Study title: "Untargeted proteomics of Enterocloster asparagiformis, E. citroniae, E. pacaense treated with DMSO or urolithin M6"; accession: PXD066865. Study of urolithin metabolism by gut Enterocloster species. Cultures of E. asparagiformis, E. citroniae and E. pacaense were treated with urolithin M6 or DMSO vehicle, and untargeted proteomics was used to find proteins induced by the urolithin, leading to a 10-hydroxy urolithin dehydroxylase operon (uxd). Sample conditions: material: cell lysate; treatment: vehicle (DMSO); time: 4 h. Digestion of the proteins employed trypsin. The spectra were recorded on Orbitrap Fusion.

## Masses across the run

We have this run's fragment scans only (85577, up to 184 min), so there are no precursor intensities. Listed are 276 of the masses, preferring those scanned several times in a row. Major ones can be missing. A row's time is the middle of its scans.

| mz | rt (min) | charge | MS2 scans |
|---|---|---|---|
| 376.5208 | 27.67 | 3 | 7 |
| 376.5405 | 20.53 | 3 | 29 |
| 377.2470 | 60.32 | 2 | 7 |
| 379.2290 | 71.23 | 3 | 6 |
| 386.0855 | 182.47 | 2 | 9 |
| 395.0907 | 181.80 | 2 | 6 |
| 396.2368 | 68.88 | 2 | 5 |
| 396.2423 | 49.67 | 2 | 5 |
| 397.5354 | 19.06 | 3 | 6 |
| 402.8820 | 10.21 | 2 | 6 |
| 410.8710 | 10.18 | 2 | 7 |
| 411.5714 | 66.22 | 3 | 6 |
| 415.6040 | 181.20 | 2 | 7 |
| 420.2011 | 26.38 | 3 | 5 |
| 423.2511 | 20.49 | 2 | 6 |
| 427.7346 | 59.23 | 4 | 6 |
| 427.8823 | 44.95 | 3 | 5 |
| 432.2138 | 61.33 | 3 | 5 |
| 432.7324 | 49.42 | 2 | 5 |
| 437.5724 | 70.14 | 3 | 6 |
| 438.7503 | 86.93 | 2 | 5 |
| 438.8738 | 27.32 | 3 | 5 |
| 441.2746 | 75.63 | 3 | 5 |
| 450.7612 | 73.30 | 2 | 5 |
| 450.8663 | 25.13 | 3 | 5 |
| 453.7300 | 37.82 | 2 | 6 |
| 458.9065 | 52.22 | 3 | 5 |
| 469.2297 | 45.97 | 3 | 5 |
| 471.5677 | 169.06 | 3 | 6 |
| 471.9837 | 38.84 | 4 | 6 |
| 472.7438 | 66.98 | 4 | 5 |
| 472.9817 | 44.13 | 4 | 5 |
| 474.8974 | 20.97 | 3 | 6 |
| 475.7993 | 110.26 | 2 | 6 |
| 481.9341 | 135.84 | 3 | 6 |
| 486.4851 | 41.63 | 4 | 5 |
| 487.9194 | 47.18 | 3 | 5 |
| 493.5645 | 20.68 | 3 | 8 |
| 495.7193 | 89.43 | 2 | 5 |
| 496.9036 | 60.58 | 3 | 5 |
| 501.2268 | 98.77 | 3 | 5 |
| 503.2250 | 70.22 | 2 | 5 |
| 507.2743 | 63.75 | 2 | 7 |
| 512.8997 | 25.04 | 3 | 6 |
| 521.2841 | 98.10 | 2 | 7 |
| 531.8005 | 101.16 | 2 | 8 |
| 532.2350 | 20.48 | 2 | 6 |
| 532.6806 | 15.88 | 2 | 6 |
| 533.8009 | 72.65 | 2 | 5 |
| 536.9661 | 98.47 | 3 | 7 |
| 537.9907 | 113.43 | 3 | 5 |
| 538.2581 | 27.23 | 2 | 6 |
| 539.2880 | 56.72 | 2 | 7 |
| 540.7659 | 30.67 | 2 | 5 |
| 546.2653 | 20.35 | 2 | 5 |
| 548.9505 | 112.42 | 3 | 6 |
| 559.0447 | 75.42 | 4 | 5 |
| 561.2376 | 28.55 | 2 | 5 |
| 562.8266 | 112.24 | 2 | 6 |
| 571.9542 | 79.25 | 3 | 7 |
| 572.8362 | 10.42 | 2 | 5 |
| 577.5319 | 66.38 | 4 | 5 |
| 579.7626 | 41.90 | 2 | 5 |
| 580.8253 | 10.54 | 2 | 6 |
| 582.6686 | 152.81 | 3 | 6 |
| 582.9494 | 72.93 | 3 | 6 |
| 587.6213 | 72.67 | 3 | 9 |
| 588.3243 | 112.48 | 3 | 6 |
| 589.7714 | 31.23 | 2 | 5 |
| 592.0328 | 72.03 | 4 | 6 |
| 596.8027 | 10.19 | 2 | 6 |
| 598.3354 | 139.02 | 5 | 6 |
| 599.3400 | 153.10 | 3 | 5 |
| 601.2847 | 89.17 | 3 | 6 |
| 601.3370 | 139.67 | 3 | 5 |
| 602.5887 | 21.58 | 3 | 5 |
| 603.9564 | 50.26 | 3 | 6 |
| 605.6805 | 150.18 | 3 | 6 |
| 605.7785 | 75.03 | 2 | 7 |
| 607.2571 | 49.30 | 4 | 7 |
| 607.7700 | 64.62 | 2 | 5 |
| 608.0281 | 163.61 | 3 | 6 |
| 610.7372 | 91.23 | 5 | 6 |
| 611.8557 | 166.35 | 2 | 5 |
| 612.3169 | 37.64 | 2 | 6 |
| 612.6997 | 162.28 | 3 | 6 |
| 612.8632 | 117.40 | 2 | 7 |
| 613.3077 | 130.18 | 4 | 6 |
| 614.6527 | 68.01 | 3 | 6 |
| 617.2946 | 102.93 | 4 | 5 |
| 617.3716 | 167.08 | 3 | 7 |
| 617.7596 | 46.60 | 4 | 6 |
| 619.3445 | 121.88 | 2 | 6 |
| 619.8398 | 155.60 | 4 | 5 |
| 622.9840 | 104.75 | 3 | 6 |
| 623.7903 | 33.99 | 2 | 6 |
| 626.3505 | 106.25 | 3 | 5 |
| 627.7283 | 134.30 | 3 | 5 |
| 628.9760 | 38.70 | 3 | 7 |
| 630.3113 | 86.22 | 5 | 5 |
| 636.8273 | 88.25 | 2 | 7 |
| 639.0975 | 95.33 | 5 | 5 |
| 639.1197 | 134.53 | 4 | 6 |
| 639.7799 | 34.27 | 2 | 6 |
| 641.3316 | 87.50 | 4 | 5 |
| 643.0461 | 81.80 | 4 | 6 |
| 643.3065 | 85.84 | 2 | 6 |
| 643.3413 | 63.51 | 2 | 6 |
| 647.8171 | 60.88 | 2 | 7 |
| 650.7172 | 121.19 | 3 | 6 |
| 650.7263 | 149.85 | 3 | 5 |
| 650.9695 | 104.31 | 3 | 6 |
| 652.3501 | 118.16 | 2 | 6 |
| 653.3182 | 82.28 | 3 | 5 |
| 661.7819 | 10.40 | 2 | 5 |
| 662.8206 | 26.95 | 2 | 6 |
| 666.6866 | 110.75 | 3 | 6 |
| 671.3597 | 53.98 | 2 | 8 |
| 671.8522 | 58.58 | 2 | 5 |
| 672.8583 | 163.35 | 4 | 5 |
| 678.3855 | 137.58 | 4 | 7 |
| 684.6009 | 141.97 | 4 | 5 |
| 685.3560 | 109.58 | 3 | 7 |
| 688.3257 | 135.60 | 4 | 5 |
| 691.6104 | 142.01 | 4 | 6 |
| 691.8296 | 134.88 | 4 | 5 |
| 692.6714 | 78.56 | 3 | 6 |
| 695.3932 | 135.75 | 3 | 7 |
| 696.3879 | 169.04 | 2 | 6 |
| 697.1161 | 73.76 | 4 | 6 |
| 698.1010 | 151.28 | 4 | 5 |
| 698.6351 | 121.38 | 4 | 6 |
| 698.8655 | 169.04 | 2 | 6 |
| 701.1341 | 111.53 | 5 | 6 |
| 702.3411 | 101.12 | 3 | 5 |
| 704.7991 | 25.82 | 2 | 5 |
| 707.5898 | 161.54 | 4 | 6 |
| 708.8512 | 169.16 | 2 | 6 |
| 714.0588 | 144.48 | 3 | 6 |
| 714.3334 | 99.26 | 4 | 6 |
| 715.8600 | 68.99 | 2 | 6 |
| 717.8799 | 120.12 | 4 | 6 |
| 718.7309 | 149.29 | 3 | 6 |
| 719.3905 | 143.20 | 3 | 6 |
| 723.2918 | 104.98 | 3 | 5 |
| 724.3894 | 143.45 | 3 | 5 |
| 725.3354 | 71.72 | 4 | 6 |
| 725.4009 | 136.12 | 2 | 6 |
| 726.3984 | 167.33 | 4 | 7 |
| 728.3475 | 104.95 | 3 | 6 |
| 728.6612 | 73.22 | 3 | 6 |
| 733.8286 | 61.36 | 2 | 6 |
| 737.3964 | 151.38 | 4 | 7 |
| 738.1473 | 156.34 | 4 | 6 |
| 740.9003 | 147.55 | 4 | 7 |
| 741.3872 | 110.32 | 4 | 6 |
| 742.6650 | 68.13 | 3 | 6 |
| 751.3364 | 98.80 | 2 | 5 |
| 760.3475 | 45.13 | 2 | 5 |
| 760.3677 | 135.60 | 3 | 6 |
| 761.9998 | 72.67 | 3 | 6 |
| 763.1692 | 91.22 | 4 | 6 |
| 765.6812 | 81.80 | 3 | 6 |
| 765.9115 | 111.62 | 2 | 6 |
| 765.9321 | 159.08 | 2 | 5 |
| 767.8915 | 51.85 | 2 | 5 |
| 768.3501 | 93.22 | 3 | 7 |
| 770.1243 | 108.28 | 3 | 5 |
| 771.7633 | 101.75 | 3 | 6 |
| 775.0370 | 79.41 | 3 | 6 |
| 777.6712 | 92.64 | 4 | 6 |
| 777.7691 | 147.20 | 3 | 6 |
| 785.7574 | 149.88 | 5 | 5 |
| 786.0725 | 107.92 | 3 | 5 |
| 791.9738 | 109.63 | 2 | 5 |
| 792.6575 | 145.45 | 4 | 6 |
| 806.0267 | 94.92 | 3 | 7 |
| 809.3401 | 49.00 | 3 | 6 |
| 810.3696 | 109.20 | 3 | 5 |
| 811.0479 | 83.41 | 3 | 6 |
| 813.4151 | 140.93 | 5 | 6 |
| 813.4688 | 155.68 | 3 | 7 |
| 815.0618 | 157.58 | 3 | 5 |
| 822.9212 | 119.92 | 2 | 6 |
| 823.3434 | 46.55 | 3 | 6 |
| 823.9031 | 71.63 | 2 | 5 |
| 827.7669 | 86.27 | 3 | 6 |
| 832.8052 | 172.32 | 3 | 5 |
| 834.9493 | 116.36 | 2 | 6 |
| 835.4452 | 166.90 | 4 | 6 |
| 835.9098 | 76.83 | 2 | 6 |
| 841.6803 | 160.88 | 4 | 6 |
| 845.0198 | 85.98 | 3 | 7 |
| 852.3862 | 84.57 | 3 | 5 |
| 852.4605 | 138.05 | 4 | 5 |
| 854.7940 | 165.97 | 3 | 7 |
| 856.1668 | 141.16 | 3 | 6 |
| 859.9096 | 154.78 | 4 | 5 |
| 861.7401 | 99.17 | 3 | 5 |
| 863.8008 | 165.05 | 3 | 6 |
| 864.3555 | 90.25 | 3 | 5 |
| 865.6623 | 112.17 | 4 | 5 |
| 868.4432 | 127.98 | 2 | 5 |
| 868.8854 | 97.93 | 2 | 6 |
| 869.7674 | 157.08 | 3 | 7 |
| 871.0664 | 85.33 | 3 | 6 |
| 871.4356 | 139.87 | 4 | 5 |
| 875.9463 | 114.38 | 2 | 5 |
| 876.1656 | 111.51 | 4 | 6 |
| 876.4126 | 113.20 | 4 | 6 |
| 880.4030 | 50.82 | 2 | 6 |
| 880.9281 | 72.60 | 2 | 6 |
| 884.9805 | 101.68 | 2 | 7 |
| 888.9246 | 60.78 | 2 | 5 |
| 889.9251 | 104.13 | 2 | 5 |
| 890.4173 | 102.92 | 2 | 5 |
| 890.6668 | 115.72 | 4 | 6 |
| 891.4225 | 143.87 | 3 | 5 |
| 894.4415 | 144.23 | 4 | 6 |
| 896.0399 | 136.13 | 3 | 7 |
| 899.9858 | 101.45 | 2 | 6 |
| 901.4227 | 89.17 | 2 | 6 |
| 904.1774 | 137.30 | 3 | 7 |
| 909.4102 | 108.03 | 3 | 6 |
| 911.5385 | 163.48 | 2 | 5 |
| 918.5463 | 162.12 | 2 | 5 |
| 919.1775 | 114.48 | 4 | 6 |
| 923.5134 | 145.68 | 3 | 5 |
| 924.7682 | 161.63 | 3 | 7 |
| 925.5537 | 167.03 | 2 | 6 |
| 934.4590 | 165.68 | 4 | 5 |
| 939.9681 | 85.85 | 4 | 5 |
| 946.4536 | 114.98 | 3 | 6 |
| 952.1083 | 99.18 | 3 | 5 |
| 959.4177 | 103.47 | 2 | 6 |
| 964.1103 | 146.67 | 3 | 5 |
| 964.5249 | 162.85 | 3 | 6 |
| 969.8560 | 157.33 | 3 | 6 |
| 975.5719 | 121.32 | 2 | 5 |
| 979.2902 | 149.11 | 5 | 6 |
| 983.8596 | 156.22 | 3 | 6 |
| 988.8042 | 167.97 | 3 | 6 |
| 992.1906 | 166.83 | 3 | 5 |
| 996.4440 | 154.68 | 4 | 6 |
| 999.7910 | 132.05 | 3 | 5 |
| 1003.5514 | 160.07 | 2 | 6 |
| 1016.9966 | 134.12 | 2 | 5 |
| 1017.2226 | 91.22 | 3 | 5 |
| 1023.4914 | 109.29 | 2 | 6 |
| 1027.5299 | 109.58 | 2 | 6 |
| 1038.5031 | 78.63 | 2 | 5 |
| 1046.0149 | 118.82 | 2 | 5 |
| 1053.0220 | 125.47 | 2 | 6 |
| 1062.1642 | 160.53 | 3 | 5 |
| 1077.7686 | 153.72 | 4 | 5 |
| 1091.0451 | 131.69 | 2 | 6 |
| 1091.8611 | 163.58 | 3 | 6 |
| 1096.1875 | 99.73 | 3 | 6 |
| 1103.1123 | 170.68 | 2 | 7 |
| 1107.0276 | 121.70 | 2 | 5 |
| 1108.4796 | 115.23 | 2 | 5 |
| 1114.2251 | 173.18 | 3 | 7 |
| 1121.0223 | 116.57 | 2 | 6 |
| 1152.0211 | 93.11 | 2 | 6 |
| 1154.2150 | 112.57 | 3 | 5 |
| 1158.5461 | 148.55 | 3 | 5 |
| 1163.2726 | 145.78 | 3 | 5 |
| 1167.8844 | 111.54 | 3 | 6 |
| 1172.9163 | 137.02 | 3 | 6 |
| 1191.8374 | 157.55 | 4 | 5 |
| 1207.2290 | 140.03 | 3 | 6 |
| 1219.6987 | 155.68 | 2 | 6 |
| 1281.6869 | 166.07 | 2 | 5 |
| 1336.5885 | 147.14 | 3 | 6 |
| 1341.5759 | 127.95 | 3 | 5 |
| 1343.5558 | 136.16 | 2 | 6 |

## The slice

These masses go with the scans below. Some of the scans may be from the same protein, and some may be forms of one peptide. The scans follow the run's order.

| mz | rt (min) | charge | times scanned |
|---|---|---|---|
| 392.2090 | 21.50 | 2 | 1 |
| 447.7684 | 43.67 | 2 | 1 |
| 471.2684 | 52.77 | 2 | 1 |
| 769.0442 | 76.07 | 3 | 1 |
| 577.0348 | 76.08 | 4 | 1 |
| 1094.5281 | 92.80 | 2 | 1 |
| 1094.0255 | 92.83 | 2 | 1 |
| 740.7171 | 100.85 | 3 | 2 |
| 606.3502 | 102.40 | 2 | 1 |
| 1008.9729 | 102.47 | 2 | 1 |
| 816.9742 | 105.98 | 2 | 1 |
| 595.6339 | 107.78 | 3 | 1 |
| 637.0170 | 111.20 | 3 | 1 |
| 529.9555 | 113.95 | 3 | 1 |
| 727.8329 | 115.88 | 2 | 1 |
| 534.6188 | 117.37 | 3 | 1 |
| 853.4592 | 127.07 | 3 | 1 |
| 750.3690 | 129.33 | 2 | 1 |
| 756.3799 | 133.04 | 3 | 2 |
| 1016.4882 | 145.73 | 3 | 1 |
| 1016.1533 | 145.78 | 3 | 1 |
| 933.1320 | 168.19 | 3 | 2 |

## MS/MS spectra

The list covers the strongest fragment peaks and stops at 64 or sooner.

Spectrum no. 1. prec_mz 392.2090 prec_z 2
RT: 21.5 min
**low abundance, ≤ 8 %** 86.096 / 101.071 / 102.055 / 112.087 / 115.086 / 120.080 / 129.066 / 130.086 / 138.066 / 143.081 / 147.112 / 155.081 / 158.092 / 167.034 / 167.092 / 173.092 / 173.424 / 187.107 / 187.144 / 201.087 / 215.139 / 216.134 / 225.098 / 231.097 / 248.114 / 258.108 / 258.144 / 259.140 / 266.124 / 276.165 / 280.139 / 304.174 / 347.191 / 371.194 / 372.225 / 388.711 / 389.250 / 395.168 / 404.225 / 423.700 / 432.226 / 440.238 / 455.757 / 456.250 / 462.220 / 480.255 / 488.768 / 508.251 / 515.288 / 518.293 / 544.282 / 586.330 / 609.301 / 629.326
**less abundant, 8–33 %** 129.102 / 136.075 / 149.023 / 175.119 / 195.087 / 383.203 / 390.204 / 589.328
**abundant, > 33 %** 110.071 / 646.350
Matched peaks:
86.096,L/I immonium
101.071,int GA-28
102.055,E immonium
110.071,H immonium
112.087,R-17 immonium
129.066,int GA
158.092,y1-17
167.092,a2
173.092,int AE-28
175.119,y1
187.144,int LT-28
195.087,b2
201.087,int AE
215.139,int LT
248.114,b3-18
258.108,int GAE
259.140,y2-17
266.124,b3
276.165,y2
371.194,int GAEL
372.225,y3-17
383.203,prec-18^2
389.250,y3
395.168,b4
480.255,a5
508.251,b5
518.293,y4
589.328,y5
609.301,b6
629.326,y6-17
646.350,y6
Candidates:
  HGAELTR (prob. 99%)

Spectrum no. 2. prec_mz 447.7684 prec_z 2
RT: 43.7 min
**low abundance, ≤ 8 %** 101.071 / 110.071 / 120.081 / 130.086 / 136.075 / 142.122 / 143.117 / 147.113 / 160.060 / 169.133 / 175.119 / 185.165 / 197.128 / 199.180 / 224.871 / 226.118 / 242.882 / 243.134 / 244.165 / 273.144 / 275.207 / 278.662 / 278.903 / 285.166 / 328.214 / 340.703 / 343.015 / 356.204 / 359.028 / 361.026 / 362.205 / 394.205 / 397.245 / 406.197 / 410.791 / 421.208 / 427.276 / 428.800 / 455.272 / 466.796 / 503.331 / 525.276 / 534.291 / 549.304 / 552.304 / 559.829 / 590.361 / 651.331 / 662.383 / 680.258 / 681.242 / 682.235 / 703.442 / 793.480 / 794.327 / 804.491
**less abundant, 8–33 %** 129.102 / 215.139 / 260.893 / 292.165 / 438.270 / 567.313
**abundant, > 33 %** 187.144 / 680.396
Matched peaks:
129.102,y1-18
130.086,y1-17
136.075,Y immonium
147.113,y1
187.144,a2
197.128,b2-18
215.139,b2
243.134,int LE
275.207,y2
292.165,int YK
340.703,y5^2
397.245,y6^2
406.197,int LEY
421.208,int EYK
438.270,y3
534.291,int LEYK
549.304,y4-18
567.313,y4
662.383,y5-18
680.396,y5
793.480,y6
Candidates:
  TILEYKK (prob. 99%)

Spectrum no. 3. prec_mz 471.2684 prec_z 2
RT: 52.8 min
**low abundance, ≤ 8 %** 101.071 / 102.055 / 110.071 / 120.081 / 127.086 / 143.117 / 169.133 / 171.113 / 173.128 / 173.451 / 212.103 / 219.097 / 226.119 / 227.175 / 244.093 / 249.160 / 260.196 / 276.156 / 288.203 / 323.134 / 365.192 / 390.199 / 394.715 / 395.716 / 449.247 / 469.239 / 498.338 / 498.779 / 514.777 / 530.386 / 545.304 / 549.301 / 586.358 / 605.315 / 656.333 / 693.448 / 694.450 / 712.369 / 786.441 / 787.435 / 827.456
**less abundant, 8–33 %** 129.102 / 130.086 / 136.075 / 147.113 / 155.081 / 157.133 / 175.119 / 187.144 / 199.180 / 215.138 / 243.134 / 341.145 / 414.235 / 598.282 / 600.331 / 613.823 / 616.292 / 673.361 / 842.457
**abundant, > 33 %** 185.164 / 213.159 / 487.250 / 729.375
Matched peaks:
102.055,E immonium
129.102,y1-18
130.086,y1-17
147.113,y1
185.164,a2
199.180,int LI-28
212.103,int PN
213.159,b2
215.138,int IE-28
227.175,int LI
243.134,int IE
244.093,int NE
276.156,y2
323.134,int EPN-18
341.145,int EPN
365.192,y6^2
390.199,y3
469.239,y4-18
487.250,y4
598.282,y5-18
616.292,y5
729.375,y6
842.457,y7
Candidates:
  VLIEPNEK (prob. 99%)

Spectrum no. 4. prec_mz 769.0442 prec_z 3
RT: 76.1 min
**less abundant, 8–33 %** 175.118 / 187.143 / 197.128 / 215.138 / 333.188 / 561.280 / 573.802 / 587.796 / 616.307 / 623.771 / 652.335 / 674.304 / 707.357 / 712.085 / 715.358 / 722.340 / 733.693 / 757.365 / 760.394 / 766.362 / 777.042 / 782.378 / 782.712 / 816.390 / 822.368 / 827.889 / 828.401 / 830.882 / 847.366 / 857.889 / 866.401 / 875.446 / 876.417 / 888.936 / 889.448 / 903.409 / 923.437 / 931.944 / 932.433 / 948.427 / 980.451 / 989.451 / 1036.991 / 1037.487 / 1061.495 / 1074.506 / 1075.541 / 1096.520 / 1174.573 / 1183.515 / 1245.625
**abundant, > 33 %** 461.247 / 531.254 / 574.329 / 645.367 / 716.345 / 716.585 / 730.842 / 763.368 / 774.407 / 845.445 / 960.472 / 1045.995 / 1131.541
Matched peaks:
175.118,y1
187.143,a2
197.128,b2-18
215.138,b2
333.188,y3
461.247,y4
531.254,b10^2
574.329,y5
587.796,b11^2
616.307,b12^2
645.367,y6
730.842,b14^2
757.365,b15-18^2
763.368,prec-17^3
766.362,b15^2
774.407,y7
822.368,b16-17^2
827.889,y16^2
830.882,b16^2
845.445,y8
857.889,b17-17^2
866.401,b17^2
875.446,b8
923.437,y18-17^2
931.944,y18^2
960.472,y9
980.451,y19-18^2
989.451,y19^2
1036.991,y20-18^2
1037.487,y20-17^2
1045.995,y20^2
1061.495,b10
1074.506,y10
1096.520,y21^2
1131.541,y11
1174.573,b11
Candidates:
  ITLDAHHSGELGNDAEALQSAR (prob. 99%)

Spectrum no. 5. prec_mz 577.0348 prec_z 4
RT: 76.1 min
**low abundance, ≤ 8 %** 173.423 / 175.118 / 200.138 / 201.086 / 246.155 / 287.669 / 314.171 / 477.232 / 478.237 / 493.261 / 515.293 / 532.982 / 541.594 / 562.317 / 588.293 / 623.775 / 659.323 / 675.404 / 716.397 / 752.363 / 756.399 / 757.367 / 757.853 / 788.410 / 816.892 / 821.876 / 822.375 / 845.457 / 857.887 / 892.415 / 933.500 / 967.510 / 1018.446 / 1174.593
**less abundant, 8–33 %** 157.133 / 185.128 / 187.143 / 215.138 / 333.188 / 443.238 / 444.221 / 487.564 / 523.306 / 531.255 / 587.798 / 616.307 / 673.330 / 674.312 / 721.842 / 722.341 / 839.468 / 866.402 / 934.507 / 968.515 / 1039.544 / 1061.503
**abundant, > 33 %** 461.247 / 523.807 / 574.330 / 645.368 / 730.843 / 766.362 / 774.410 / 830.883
Same neutral mass as scan 4, at another charge and at about the same time. Recurring here: scan 4's b17^2, y1, y3, y4, y5, y6, y7 and y8.
Matched peaks:
157.133,int AL-28
175.118,y1
185.128,int AL
187.143,a2
201.086,int AE
215.138,b2
246.155,y2
287.669,y5^2
314.171,int EAL
333.188,y3
443.238,y4-18
444.221,y4-17
461.247,y4
487.564,b14^3
531.255,b10^2
574.330,y5
587.798,b11^2
616.307,b12^2
645.368,y6
673.330,b13^2
721.842,b14-18^2
722.341,b14-18^2+i
730.843,b14^2
756.399,y7-18
757.853,b15-17^2
766.362,b15^2
774.410,y7
788.410,b7
821.876,b16-18^2
822.375,b16-17^2
830.883,b16^2
845.457,y8
857.887,b17-17^2
866.402,b17^2
1061.503,b10
1174.593,b11
Candidates:
  ITLDAHHSGELGNDAEALQSAR (prob. 99%)

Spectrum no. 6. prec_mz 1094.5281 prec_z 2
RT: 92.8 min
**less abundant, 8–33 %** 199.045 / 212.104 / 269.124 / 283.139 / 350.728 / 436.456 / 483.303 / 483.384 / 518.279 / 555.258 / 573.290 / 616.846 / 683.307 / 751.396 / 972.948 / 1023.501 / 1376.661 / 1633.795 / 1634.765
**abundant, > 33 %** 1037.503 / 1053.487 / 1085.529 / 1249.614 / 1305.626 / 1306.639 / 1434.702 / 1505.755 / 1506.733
Matched peaks:
212.104,b2
269.124,b3
283.139,int PGAG
555.258,b7
683.307,b9
1085.529,prec-17^2
1305.626,y13
1306.639,y13+i
1376.661,y14
Candidates:
  NPGAGSAGAAGAGPESAAAFEIASR with an M+1 precursor (prob. 85%)

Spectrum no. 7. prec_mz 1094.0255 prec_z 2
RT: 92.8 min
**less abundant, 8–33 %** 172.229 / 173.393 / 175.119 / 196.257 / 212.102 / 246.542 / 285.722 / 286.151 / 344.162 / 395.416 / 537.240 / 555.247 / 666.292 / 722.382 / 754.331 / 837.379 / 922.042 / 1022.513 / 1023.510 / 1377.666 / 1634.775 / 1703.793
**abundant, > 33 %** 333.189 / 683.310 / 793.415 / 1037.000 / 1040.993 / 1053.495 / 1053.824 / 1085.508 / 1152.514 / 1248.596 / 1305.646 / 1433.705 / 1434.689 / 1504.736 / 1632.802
Matched peaks:
175.119,y1
212.102,b2
333.189,y3
537.240,b7-18
555.247,b7
666.292,b9-17
683.310,b9
722.382,y6
793.415,y7
1022.513,y10
1023.510,y10+i
1037.000,y24^2
1085.508,prec-17^2
1305.646,y13
1433.705,y15
1504.736,y16
1632.802,y18
Candidates:
  NPGAGSAGAAGAGPESAAAFEIASR (prob. 90%)

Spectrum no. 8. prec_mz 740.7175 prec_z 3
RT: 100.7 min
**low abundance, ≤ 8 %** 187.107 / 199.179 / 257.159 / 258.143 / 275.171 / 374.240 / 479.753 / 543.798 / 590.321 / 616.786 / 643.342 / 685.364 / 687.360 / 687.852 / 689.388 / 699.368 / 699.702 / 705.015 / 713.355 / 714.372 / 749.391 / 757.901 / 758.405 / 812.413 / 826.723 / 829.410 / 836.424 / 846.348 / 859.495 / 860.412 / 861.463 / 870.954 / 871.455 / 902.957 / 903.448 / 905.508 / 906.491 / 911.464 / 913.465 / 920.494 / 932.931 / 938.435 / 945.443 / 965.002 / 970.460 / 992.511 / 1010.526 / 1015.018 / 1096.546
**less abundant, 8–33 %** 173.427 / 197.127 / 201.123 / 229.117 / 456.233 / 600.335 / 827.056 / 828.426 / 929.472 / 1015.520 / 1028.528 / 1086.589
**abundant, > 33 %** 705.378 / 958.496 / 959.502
Matched peaks: no ion series assigned
Candidates: not identified

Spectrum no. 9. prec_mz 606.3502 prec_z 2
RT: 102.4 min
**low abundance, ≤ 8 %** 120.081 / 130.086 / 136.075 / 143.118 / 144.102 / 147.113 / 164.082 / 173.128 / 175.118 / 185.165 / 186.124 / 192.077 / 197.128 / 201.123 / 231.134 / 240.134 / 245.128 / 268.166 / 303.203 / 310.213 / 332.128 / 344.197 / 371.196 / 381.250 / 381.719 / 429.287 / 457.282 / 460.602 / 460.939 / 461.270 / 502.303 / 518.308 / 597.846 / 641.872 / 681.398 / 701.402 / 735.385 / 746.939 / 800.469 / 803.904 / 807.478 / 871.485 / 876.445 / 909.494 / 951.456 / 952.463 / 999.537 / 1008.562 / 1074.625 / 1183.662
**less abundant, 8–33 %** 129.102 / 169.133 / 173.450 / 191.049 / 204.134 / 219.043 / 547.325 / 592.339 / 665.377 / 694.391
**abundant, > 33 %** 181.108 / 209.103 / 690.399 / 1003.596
Matched peaks:
120.081,F immonium
129.102,y1-18
130.086,y1-17
147.113,y1
169.133,int PV-28
181.108,a2
186.124,y2-18
197.128,int PV
204.134,y2
209.103,b2
245.128,int FP
268.166,int APV
303.203,y3
310.213,int PVL
344.197,int PFV
381.250,int APVL
381.719,b7^2
457.282,int PVLF
502.303,y9^2
518.308,b5
547.325,y5
665.377,b6
694.391,y6
701.402,int PVLFPF
807.478,y7
909.494,b8
1003.596,y9
1008.562,b9
1074.625,y10
Candidates:
  HAPVLFPFVGK (prob. 99%)

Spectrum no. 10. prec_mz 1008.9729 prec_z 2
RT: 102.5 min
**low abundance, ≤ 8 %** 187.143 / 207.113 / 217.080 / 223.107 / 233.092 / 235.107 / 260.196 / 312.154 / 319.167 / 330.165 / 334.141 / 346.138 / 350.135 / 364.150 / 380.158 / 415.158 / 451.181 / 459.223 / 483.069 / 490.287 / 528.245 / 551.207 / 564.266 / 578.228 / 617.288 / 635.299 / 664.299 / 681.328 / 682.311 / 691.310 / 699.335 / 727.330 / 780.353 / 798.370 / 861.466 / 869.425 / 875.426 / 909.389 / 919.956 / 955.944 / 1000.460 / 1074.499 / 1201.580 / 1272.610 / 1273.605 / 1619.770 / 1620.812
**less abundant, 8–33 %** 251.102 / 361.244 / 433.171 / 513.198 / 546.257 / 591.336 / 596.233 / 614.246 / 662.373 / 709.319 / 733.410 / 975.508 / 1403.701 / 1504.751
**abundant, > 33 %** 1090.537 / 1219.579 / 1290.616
Matched peaks:
207.113,int SF-28
217.080,int DT
223.107,a2
233.092,b2-18
235.107,int SF
251.102,b2
260.196,y2
312.154,int DTI-18
330.165,int DTI
346.138,int FDT-18
350.135,int SFD
361.244,y3
364.150,int FDT
380.158,b3-18
451.181,int SFDT
490.287,y4
513.198,b4
591.336,y5
596.233,b5-18
614.246,b5
662.373,y6
699.335,a6
709.319,b6-18
727.330,b6
733.410,y7
780.353,b7-18
798.370,b7
861.466,y8
975.508,y9
1000.460,prec-17^2
1090.537,y10
1201.580,y11-18
1219.579,y11
1272.610,y12-18
1273.605,y12-18+i
1290.616,y12
1403.701,y13
1504.751,y14
1619.770,y15
Candidates:
  YSFDTIAEDNQAATETLK (prob. 99%)

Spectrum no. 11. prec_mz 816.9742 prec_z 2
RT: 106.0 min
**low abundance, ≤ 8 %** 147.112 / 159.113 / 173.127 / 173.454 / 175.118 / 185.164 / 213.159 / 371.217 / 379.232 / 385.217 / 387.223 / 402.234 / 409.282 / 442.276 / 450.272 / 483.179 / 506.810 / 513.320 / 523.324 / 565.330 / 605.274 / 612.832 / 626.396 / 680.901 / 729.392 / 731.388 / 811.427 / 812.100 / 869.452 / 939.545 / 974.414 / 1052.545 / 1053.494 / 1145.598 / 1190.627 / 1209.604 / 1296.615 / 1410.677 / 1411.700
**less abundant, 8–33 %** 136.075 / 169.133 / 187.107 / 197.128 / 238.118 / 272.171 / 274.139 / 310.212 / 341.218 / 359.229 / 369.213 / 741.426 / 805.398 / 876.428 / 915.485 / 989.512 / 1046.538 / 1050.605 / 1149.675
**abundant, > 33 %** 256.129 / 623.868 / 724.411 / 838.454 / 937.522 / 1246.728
Matched peaks:
159.113,a2
169.133,int PV-28
175.118,y1
185.164,int VI-28
187.107,b2
197.128,int PV
213.159,int VI
256.129,b3-18
272.171,y2
274.139,b3
310.212,int LPV
359.229,a4
369.213,b4-18
387.223,b4
409.282,int PVIV
442.276,y4
513.320,y5
523.324,int PVIVN
565.330,b6-18
623.868,y12^2
724.411,y7
838.454,y8
937.522,y9
1050.605,y10
1149.675,y11
1246.728,y12
Candidates:
  VSSLPVIVNPNAGLPR (prob. 99%)

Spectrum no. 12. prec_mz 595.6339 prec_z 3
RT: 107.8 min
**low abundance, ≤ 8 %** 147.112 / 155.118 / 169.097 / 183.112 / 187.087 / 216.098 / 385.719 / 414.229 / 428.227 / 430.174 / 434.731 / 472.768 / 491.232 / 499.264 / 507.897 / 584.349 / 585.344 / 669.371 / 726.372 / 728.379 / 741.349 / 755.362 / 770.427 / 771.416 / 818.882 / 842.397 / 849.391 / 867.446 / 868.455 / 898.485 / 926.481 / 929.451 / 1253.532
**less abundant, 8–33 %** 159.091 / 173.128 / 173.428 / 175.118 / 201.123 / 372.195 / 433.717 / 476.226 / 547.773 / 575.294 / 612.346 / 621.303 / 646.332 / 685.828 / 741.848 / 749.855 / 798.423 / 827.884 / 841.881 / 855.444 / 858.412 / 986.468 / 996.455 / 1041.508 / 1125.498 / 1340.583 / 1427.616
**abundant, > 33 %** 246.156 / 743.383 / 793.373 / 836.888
Matched peaks:
159.091,W immonium
175.118,y1
372.195,y6^2
428.227,b8^2
430.174,int WGAD
476.226,y3
499.264,b5
575.294,y4
584.349,a6
612.346,b6
646.332,y5
741.848,y13-17^2
743.383,y6
770.427,a7
798.423,b7
855.444,b8
858.412,y7
898.485,a9
926.481,b9
929.451,y8
986.468,y9
1041.508,b10
Candidates:
  AGRDVLWGADPAVWDR with an M+1 precursor (prob. 99%)

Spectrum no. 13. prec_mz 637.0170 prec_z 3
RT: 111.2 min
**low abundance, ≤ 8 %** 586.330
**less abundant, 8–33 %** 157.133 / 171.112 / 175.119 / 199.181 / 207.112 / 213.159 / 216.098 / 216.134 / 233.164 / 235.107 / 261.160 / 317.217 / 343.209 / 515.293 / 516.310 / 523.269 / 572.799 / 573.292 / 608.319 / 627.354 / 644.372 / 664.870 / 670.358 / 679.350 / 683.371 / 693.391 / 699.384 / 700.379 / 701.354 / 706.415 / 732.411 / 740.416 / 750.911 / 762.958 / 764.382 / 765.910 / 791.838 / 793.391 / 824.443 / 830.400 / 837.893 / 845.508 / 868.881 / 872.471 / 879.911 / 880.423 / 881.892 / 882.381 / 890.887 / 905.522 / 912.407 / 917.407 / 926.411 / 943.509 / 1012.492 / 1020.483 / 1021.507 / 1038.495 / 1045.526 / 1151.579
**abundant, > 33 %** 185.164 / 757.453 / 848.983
Matched peaks:
317.217,y3
516.310,y5
644.372,y6
679.350,b5
757.453,y7
793.391,b7
1020.483,b10-18
1038.495,b10
1151.579,b11
Candidates:
  RLFFDGGTGSLLQAQGLK with an M+1 precursor (prob. 90%)

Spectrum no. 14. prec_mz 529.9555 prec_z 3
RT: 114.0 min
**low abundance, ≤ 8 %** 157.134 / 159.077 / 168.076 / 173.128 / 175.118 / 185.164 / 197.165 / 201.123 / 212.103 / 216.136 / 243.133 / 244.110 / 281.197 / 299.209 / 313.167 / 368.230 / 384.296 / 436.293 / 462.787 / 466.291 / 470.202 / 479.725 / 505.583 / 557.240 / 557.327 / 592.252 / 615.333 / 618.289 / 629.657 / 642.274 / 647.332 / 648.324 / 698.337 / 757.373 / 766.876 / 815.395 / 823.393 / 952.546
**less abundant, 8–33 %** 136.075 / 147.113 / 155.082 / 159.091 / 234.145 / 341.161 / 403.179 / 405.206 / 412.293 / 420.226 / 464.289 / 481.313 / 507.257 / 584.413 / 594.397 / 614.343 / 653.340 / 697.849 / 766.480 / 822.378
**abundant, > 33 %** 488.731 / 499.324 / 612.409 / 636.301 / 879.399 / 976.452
Matched peaks:
147.113,y1
155.082,int PG
159.091,W immonium
173.128,int IS-28
201.123,int IS
216.136,y2-18
234.145,y2
244.110,int GW
281.197,b3-18
299.209,b3
341.161,int PGW
384.296,a4
403.179,y6-17^2
412.293,b4
420.226,y3
470.202,int PGWE
479.725,y8-18^2
481.313,b5-18
488.731,y8^2
499.324,b5
507.257,y4
557.240,int PGWES
584.413,a6
594.397,b6-18
612.409,b6
618.289,y5-18
636.301,y5
766.480,b8
822.378,y6
879.399,y7
976.452,y8
Candidates:
  KGIISLPGWESWSK (prob. 99%)

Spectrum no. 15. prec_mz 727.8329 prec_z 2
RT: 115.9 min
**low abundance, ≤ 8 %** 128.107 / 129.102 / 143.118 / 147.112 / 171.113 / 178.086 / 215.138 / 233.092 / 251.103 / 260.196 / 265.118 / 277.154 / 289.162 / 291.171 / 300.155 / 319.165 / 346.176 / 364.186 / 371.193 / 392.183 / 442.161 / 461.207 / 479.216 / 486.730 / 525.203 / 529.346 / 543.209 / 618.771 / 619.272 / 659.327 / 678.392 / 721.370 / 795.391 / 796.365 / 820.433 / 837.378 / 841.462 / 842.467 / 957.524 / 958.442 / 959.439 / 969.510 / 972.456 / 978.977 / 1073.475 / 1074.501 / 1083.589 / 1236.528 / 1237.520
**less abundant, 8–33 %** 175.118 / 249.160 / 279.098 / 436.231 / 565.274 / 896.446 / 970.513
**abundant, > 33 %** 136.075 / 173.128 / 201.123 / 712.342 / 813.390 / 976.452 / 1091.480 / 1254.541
Matched peaks:
136.075,Y immonium
173.128,a2
175.118,y1
201.123,b2
249.160,int IY-28
251.103,int YD-28
265.118,int YT
277.154,int IY
279.098,int YD
289.162,y2
346.176,b3-18
364.186,b3
392.183,int IYD
436.231,y3
442.161,int YDY
461.207,b4-18
479.216,b4
543.209,int YDYT
565.274,y4
618.771,y9-18^2
619.272,y9-18^2+i
712.342,y5
796.365,y6-17
813.390,y6
958.442,y7-18
976.452,y7
1073.475,y8-18
1091.480,y8
1236.528,y9-18
1237.520,y9-17
1254.541,y9
Candidates:
  SIYDYTFEFNR (prob. 99%)

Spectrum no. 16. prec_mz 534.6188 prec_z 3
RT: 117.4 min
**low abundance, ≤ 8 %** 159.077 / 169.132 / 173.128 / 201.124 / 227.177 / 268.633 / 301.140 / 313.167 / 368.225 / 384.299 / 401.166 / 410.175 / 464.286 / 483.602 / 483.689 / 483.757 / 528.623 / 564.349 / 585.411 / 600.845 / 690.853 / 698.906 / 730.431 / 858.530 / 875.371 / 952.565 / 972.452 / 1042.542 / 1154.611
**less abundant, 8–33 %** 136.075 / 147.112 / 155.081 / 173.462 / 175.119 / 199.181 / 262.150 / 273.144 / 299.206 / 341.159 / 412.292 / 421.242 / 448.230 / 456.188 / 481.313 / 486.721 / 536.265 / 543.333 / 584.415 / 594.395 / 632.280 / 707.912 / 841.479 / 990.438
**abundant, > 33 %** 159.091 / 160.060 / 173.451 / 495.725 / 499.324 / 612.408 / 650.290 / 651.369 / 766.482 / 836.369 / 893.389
Matched peaks:
155.081,int PG
159.091,W immonium
173.128,int IS-28
175.119,y1
199.181,int II-28
201.124,int IS
227.177,int II
262.150,y2
299.206,b3
341.159,int PGW
384.299,a4
410.175,y6-17^2
412.292,b4
448.230,y3
456.188,int PGWD
481.313,b5-18
486.721,y8-18^2
495.725,y8^2
499.324,b5
584.415,a6
594.395,b6-18
612.408,b6
632.280,y5-18
650.290,y5
766.482,b8
836.369,y6
875.371,y7-18
893.389,y7
952.565,b9
990.438,y8
1154.611,b11
Candidates:
  KGIISLPGWDSWSR (prob. 99%)

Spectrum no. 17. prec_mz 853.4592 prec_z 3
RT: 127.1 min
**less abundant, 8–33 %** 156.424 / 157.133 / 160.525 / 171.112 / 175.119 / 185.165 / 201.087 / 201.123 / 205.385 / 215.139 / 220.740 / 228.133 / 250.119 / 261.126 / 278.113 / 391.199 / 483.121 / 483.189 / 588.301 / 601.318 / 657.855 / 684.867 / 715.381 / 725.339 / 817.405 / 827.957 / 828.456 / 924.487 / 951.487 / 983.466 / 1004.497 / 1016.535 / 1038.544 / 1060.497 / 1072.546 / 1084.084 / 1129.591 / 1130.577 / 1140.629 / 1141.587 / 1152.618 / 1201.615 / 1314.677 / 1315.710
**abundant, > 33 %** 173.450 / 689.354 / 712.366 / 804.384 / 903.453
Matched peaks: no ion series assigned
Candidates: unassigned
Seems to contain ions of: NYLITERPDVILNIVDGTNLER (3+), giving y1 175.119, b2 278.113, b3 391.199, y6 689.354, y7 804.384, y8 903.453, y9 1016.535, y10 1130.577, b10 1201.615

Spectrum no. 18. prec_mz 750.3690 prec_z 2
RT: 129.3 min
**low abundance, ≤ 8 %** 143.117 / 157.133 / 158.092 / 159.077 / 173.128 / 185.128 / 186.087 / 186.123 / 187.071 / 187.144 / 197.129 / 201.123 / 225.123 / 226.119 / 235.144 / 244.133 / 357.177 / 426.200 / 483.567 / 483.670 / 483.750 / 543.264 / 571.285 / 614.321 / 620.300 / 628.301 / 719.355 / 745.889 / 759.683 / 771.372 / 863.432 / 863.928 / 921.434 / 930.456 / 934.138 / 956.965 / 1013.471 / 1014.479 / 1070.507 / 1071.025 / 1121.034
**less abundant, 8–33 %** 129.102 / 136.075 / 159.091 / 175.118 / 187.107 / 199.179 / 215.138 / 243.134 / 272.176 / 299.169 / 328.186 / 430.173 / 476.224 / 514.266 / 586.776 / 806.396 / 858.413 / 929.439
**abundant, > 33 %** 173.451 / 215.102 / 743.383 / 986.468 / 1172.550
Matched peaks:
158.092,y1-17
159.077,int AD-28
159.091,W immonium
175.118,y1
187.071,int AD
187.107,a2
215.102,b2
328.186,b3
430.173,int WGAD
476.224,y3
514.266,b4
571.285,b5
586.776,y10^2
743.383,y6
858.413,y7
929.439,y8
986.468,y9
1172.550,y10
Candidates:
  DVLWGADPAVWDR (prob. 99%)

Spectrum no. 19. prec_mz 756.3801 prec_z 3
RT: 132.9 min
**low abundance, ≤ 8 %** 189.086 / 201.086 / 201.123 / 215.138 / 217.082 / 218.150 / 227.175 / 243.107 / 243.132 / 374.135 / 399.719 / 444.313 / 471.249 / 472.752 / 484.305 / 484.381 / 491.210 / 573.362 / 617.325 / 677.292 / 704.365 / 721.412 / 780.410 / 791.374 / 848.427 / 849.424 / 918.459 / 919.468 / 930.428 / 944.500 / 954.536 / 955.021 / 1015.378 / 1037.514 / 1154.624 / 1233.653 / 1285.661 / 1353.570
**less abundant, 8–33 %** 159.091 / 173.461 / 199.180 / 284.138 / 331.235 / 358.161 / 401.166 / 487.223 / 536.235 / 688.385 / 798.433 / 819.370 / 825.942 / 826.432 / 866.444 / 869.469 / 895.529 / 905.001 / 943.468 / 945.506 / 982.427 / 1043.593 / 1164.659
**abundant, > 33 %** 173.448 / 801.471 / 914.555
Matched peaks:
159.091,W immonium
201.123,y2-17
218.150,y2
331.235,y3
358.161,int LDE
444.313,y4
536.235,b4
573.362,y5
677.292,b10^2
688.385,y6
791.374,a6
801.471,y7
819.370,b6
866.444,y14^2
914.555,y8
982.427,b7
1043.593,y9
1154.624,y10-17
1353.570,b10
Candidates:
  YKDEPWYNQEILDEILAK (prob. 99%)

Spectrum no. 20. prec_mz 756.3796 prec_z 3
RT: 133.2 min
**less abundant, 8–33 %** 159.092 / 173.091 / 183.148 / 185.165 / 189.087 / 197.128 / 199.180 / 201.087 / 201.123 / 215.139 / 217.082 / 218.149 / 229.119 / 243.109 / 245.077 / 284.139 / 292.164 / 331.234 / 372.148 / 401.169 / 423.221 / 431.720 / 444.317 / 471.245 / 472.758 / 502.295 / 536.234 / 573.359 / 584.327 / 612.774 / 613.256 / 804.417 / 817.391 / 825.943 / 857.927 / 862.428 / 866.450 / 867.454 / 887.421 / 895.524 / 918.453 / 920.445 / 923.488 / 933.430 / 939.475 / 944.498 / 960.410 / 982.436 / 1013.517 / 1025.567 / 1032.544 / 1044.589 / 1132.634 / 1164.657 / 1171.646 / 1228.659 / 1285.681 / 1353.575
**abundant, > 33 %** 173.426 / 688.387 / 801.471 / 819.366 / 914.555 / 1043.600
The same precursor as scan 19 and at about the same time. Shared peaks include that scan's y3, y4, y5, y6, y7, y8, y9 and y14^2.
Matched peaks:
159.092,W immonium
201.123,y2-17
217.082,int DE-28
218.149,y2
229.119,int LD
243.109,int NQ
245.077,int DE
284.139,int PW
292.164,b2
331.234,y3
372.148,int NQE
444.317,y4
471.245,int EILD
536.234,b4
573.359,y5
612.774,b9^2
688.387,y6
801.471,y7
819.366,b6
866.450,y14^2
914.555,y8
982.436,b7
1043.600,y9
1171.646,y10
1353.575,b10
Candidates:
  YKDEPWYNQEILDEILAK (prob. 99%)

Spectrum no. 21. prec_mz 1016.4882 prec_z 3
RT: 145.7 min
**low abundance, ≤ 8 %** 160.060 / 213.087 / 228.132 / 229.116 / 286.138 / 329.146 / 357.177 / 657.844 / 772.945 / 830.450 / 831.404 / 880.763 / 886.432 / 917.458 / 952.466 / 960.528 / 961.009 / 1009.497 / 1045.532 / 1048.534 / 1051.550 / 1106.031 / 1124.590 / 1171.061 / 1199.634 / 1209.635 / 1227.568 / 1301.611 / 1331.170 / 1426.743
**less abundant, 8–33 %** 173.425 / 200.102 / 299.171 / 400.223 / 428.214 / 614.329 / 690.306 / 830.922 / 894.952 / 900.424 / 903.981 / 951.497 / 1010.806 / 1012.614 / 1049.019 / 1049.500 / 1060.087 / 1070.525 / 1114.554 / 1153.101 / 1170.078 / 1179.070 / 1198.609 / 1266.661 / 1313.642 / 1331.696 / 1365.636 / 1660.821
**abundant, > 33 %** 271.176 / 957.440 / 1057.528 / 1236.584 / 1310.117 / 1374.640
Matched peaks:
200.102,b3
213.087,int PD
228.132,int AGV
229.116,int VE
271.176,y2-17
286.138,int GVE
299.171,b4
357.177,int DIQ
428.214,b5
614.329,y4
690.306,b7
830.922,y14^2
886.432,y15-17^2
894.952,y15^2
900.424,y7
951.497,y16^2
957.440,y8
1048.534,y18-18^2
1049.019,y18-17^2
1057.528,y18^2
1070.525,y9
1106.031,y19-17^2
1114.554,y19^2
1170.078,y20-18^2
1179.070,y20^2
1198.609,y10
1227.568,y21-18^2
1236.584,y21^2
1301.611,y22-17^2
1310.117,y22^2
1313.642,y11
1365.636,y23-18^2
1374.640,y23^2
1426.743,y12
1660.821,y14
Candidates:
  AAGVEFDENPDIQSFIDKLGGNDYYLR with an M+1 precursor (prob. 99%)

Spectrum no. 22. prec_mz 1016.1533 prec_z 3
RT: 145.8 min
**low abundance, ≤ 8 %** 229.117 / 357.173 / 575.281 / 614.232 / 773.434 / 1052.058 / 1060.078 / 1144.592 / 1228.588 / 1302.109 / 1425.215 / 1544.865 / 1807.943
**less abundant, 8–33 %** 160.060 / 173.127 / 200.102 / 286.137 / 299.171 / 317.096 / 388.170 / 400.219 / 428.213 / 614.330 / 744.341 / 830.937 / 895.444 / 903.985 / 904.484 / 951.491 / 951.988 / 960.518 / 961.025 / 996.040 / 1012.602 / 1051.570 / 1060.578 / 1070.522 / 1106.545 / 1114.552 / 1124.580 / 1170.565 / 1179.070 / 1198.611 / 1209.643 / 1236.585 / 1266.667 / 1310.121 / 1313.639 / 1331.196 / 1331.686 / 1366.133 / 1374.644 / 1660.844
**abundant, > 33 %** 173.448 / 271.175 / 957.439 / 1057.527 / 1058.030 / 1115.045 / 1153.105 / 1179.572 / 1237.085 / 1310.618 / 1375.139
Matched peaks:
200.102,b3
271.175,y2-17
286.137,int GVE
299.171,b4
400.219,a5
428.213,b5
575.281,b6
614.330,y4
951.491,y16^2
951.988,y16^2+i
957.439,y8
1057.527,y18^2
1058.030,y18^2+i
1070.522,y9
1114.552,y19^2
1115.045,y19^2+i
1170.565,y20-17^2
1179.070,y20^2
1198.611,y10
1236.585,y21^2
1237.085,y21^2+i
1310.121,y22^2
1313.639,y11
1366.133,y23-17^2
1374.644,y23^2
1660.844,y14
Candidates:
  AAGVEFDENPDIQSFIDKLGGNDYYLR (prob. 99%)

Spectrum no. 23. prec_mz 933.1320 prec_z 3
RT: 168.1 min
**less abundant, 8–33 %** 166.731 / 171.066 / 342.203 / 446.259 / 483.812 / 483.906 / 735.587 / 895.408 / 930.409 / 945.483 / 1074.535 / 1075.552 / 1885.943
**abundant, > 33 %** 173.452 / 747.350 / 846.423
Matched peaks:
342.203,b3
446.259,y4
747.350,y7
846.423,y8
945.483,y9
1074.535,y10
Candidates:
  ILDLPFLFDSAEQAYEVVN[Deamidated]GEIGEK (prob. 85%)

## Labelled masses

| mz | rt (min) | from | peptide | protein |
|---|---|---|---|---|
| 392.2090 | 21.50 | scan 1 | HGAELTR | Galactose mutarotase-like enzyme (A0ABV2G0R8) |
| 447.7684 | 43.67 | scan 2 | TILEYKK | TRAP transporter solute receptor, DctP family (C0DB83) |
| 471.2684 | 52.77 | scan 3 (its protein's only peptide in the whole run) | VLIEPNEK | DUF6106 family protein (A0ABV1DBK0) (rests on one peptide) |
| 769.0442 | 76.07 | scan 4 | ITLDAHHSGELGNDAEALQSAR | TRAP transporter solute receptor, DctP family (C0DB83) |
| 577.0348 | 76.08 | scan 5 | ITLDAHHSGELGNDAEALQSAR | TRAP transporter solute receptor, DctP family (C0DB83) |
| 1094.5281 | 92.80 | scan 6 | NPGAGSAGAAGAGPESAAAFEIASR with an M+1 precursor | Methionine synthase (C0D4W7) |
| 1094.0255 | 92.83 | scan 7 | NPGAGSAGAAGAGPESAAAFEIASR | Methionine synthase (C0D4W7) |
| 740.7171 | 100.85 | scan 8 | unlabelled | - |
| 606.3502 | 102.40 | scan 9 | HAPVLFPFVGK | Galactose mutarotase-like enzyme (A0ABV2G0R8) |
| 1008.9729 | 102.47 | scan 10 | YSFDTIAEDNQAATETLK | TRAP transporter solute receptor, DctP family (C0DB83) |
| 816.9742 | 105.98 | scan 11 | VSSLPVIVNPNAGLPR | Methionine synthase (C0D4W7) |
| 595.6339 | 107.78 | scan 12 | AGRDVLWGADPAVWDR with an M+1 precursor | Galactose mutarotase-like enzyme (A0ABV2G0R8) |
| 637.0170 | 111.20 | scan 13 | RLFFDGGTGSLLQAQGLK with an M+1 precursor | Methionine synthase (C0D4W7) |
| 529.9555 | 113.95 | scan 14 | KGIISLPGWESWSK | Galactose mutarotase-like enzyme (A0ABV2G0R8) |
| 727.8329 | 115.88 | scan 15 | SIYDYTFEFNR | Galactose mutarotase-like enzyme (A0ABV2G0R8) |
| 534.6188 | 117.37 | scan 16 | KGIISLPGWDSWSR | a variant or close relative of Galactose mutarotase-like enzyme (A0ABV2G0R8) |
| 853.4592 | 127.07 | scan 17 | unlabelled | - |
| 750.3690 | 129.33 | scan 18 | DVLWGADPAVWDR | Galactose mutarotase-like enzyme (A0ABV2G0R8) |
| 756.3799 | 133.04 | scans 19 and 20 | YKDEPWYNQEILDEILAK | TRAP transporter solute receptor, DctP family (C0DB83) |
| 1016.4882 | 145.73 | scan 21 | AAGVEFDENPDIQSFIDKLGGNDYYLR with an M+1 precursor | TRAP transporter solute receptor, DctP family (C0DB83) |
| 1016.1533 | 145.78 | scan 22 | AAGVEFDENPDIQSFIDKLGGNDYYLR | TRAP transporter solute receptor, DctP family (C0DB83) |
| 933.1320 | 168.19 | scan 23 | ILDLPFLFDSAEQAYEVVN[Deamidated]GEIGEK | TRAP transporter solute receptor, DctP family (C0DB83) |

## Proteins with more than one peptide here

- Scans 1, 9, 12, 14, 15, 16 and 18: 7 peptides of Galactose mutarotase-like enzyme (ABID13_003525, A0ABV2G0R8, Enterocloster citroniae) or of its close relatives.
- Scans 2, 4, 5, 10, 19, 20, 21, 22 and 23: 6 peptides of TRAP transporter solute receptor, DctP family (CLOSTASPAR_06538, C0DB83, [Clostridium] asparagiforme). These scans cover residues 85-91, 101-122, 145-169 and 308-370 of its 370 residues.
- Scans 6, 7, 11 and 13: 3 peptides of Methionine synthase (CLOSTASPAR_04313, C0D4W7, [Clostridium] asparagiforme). These scans cover residues 11-28, 244-259 and 607-631 of its 836 residues.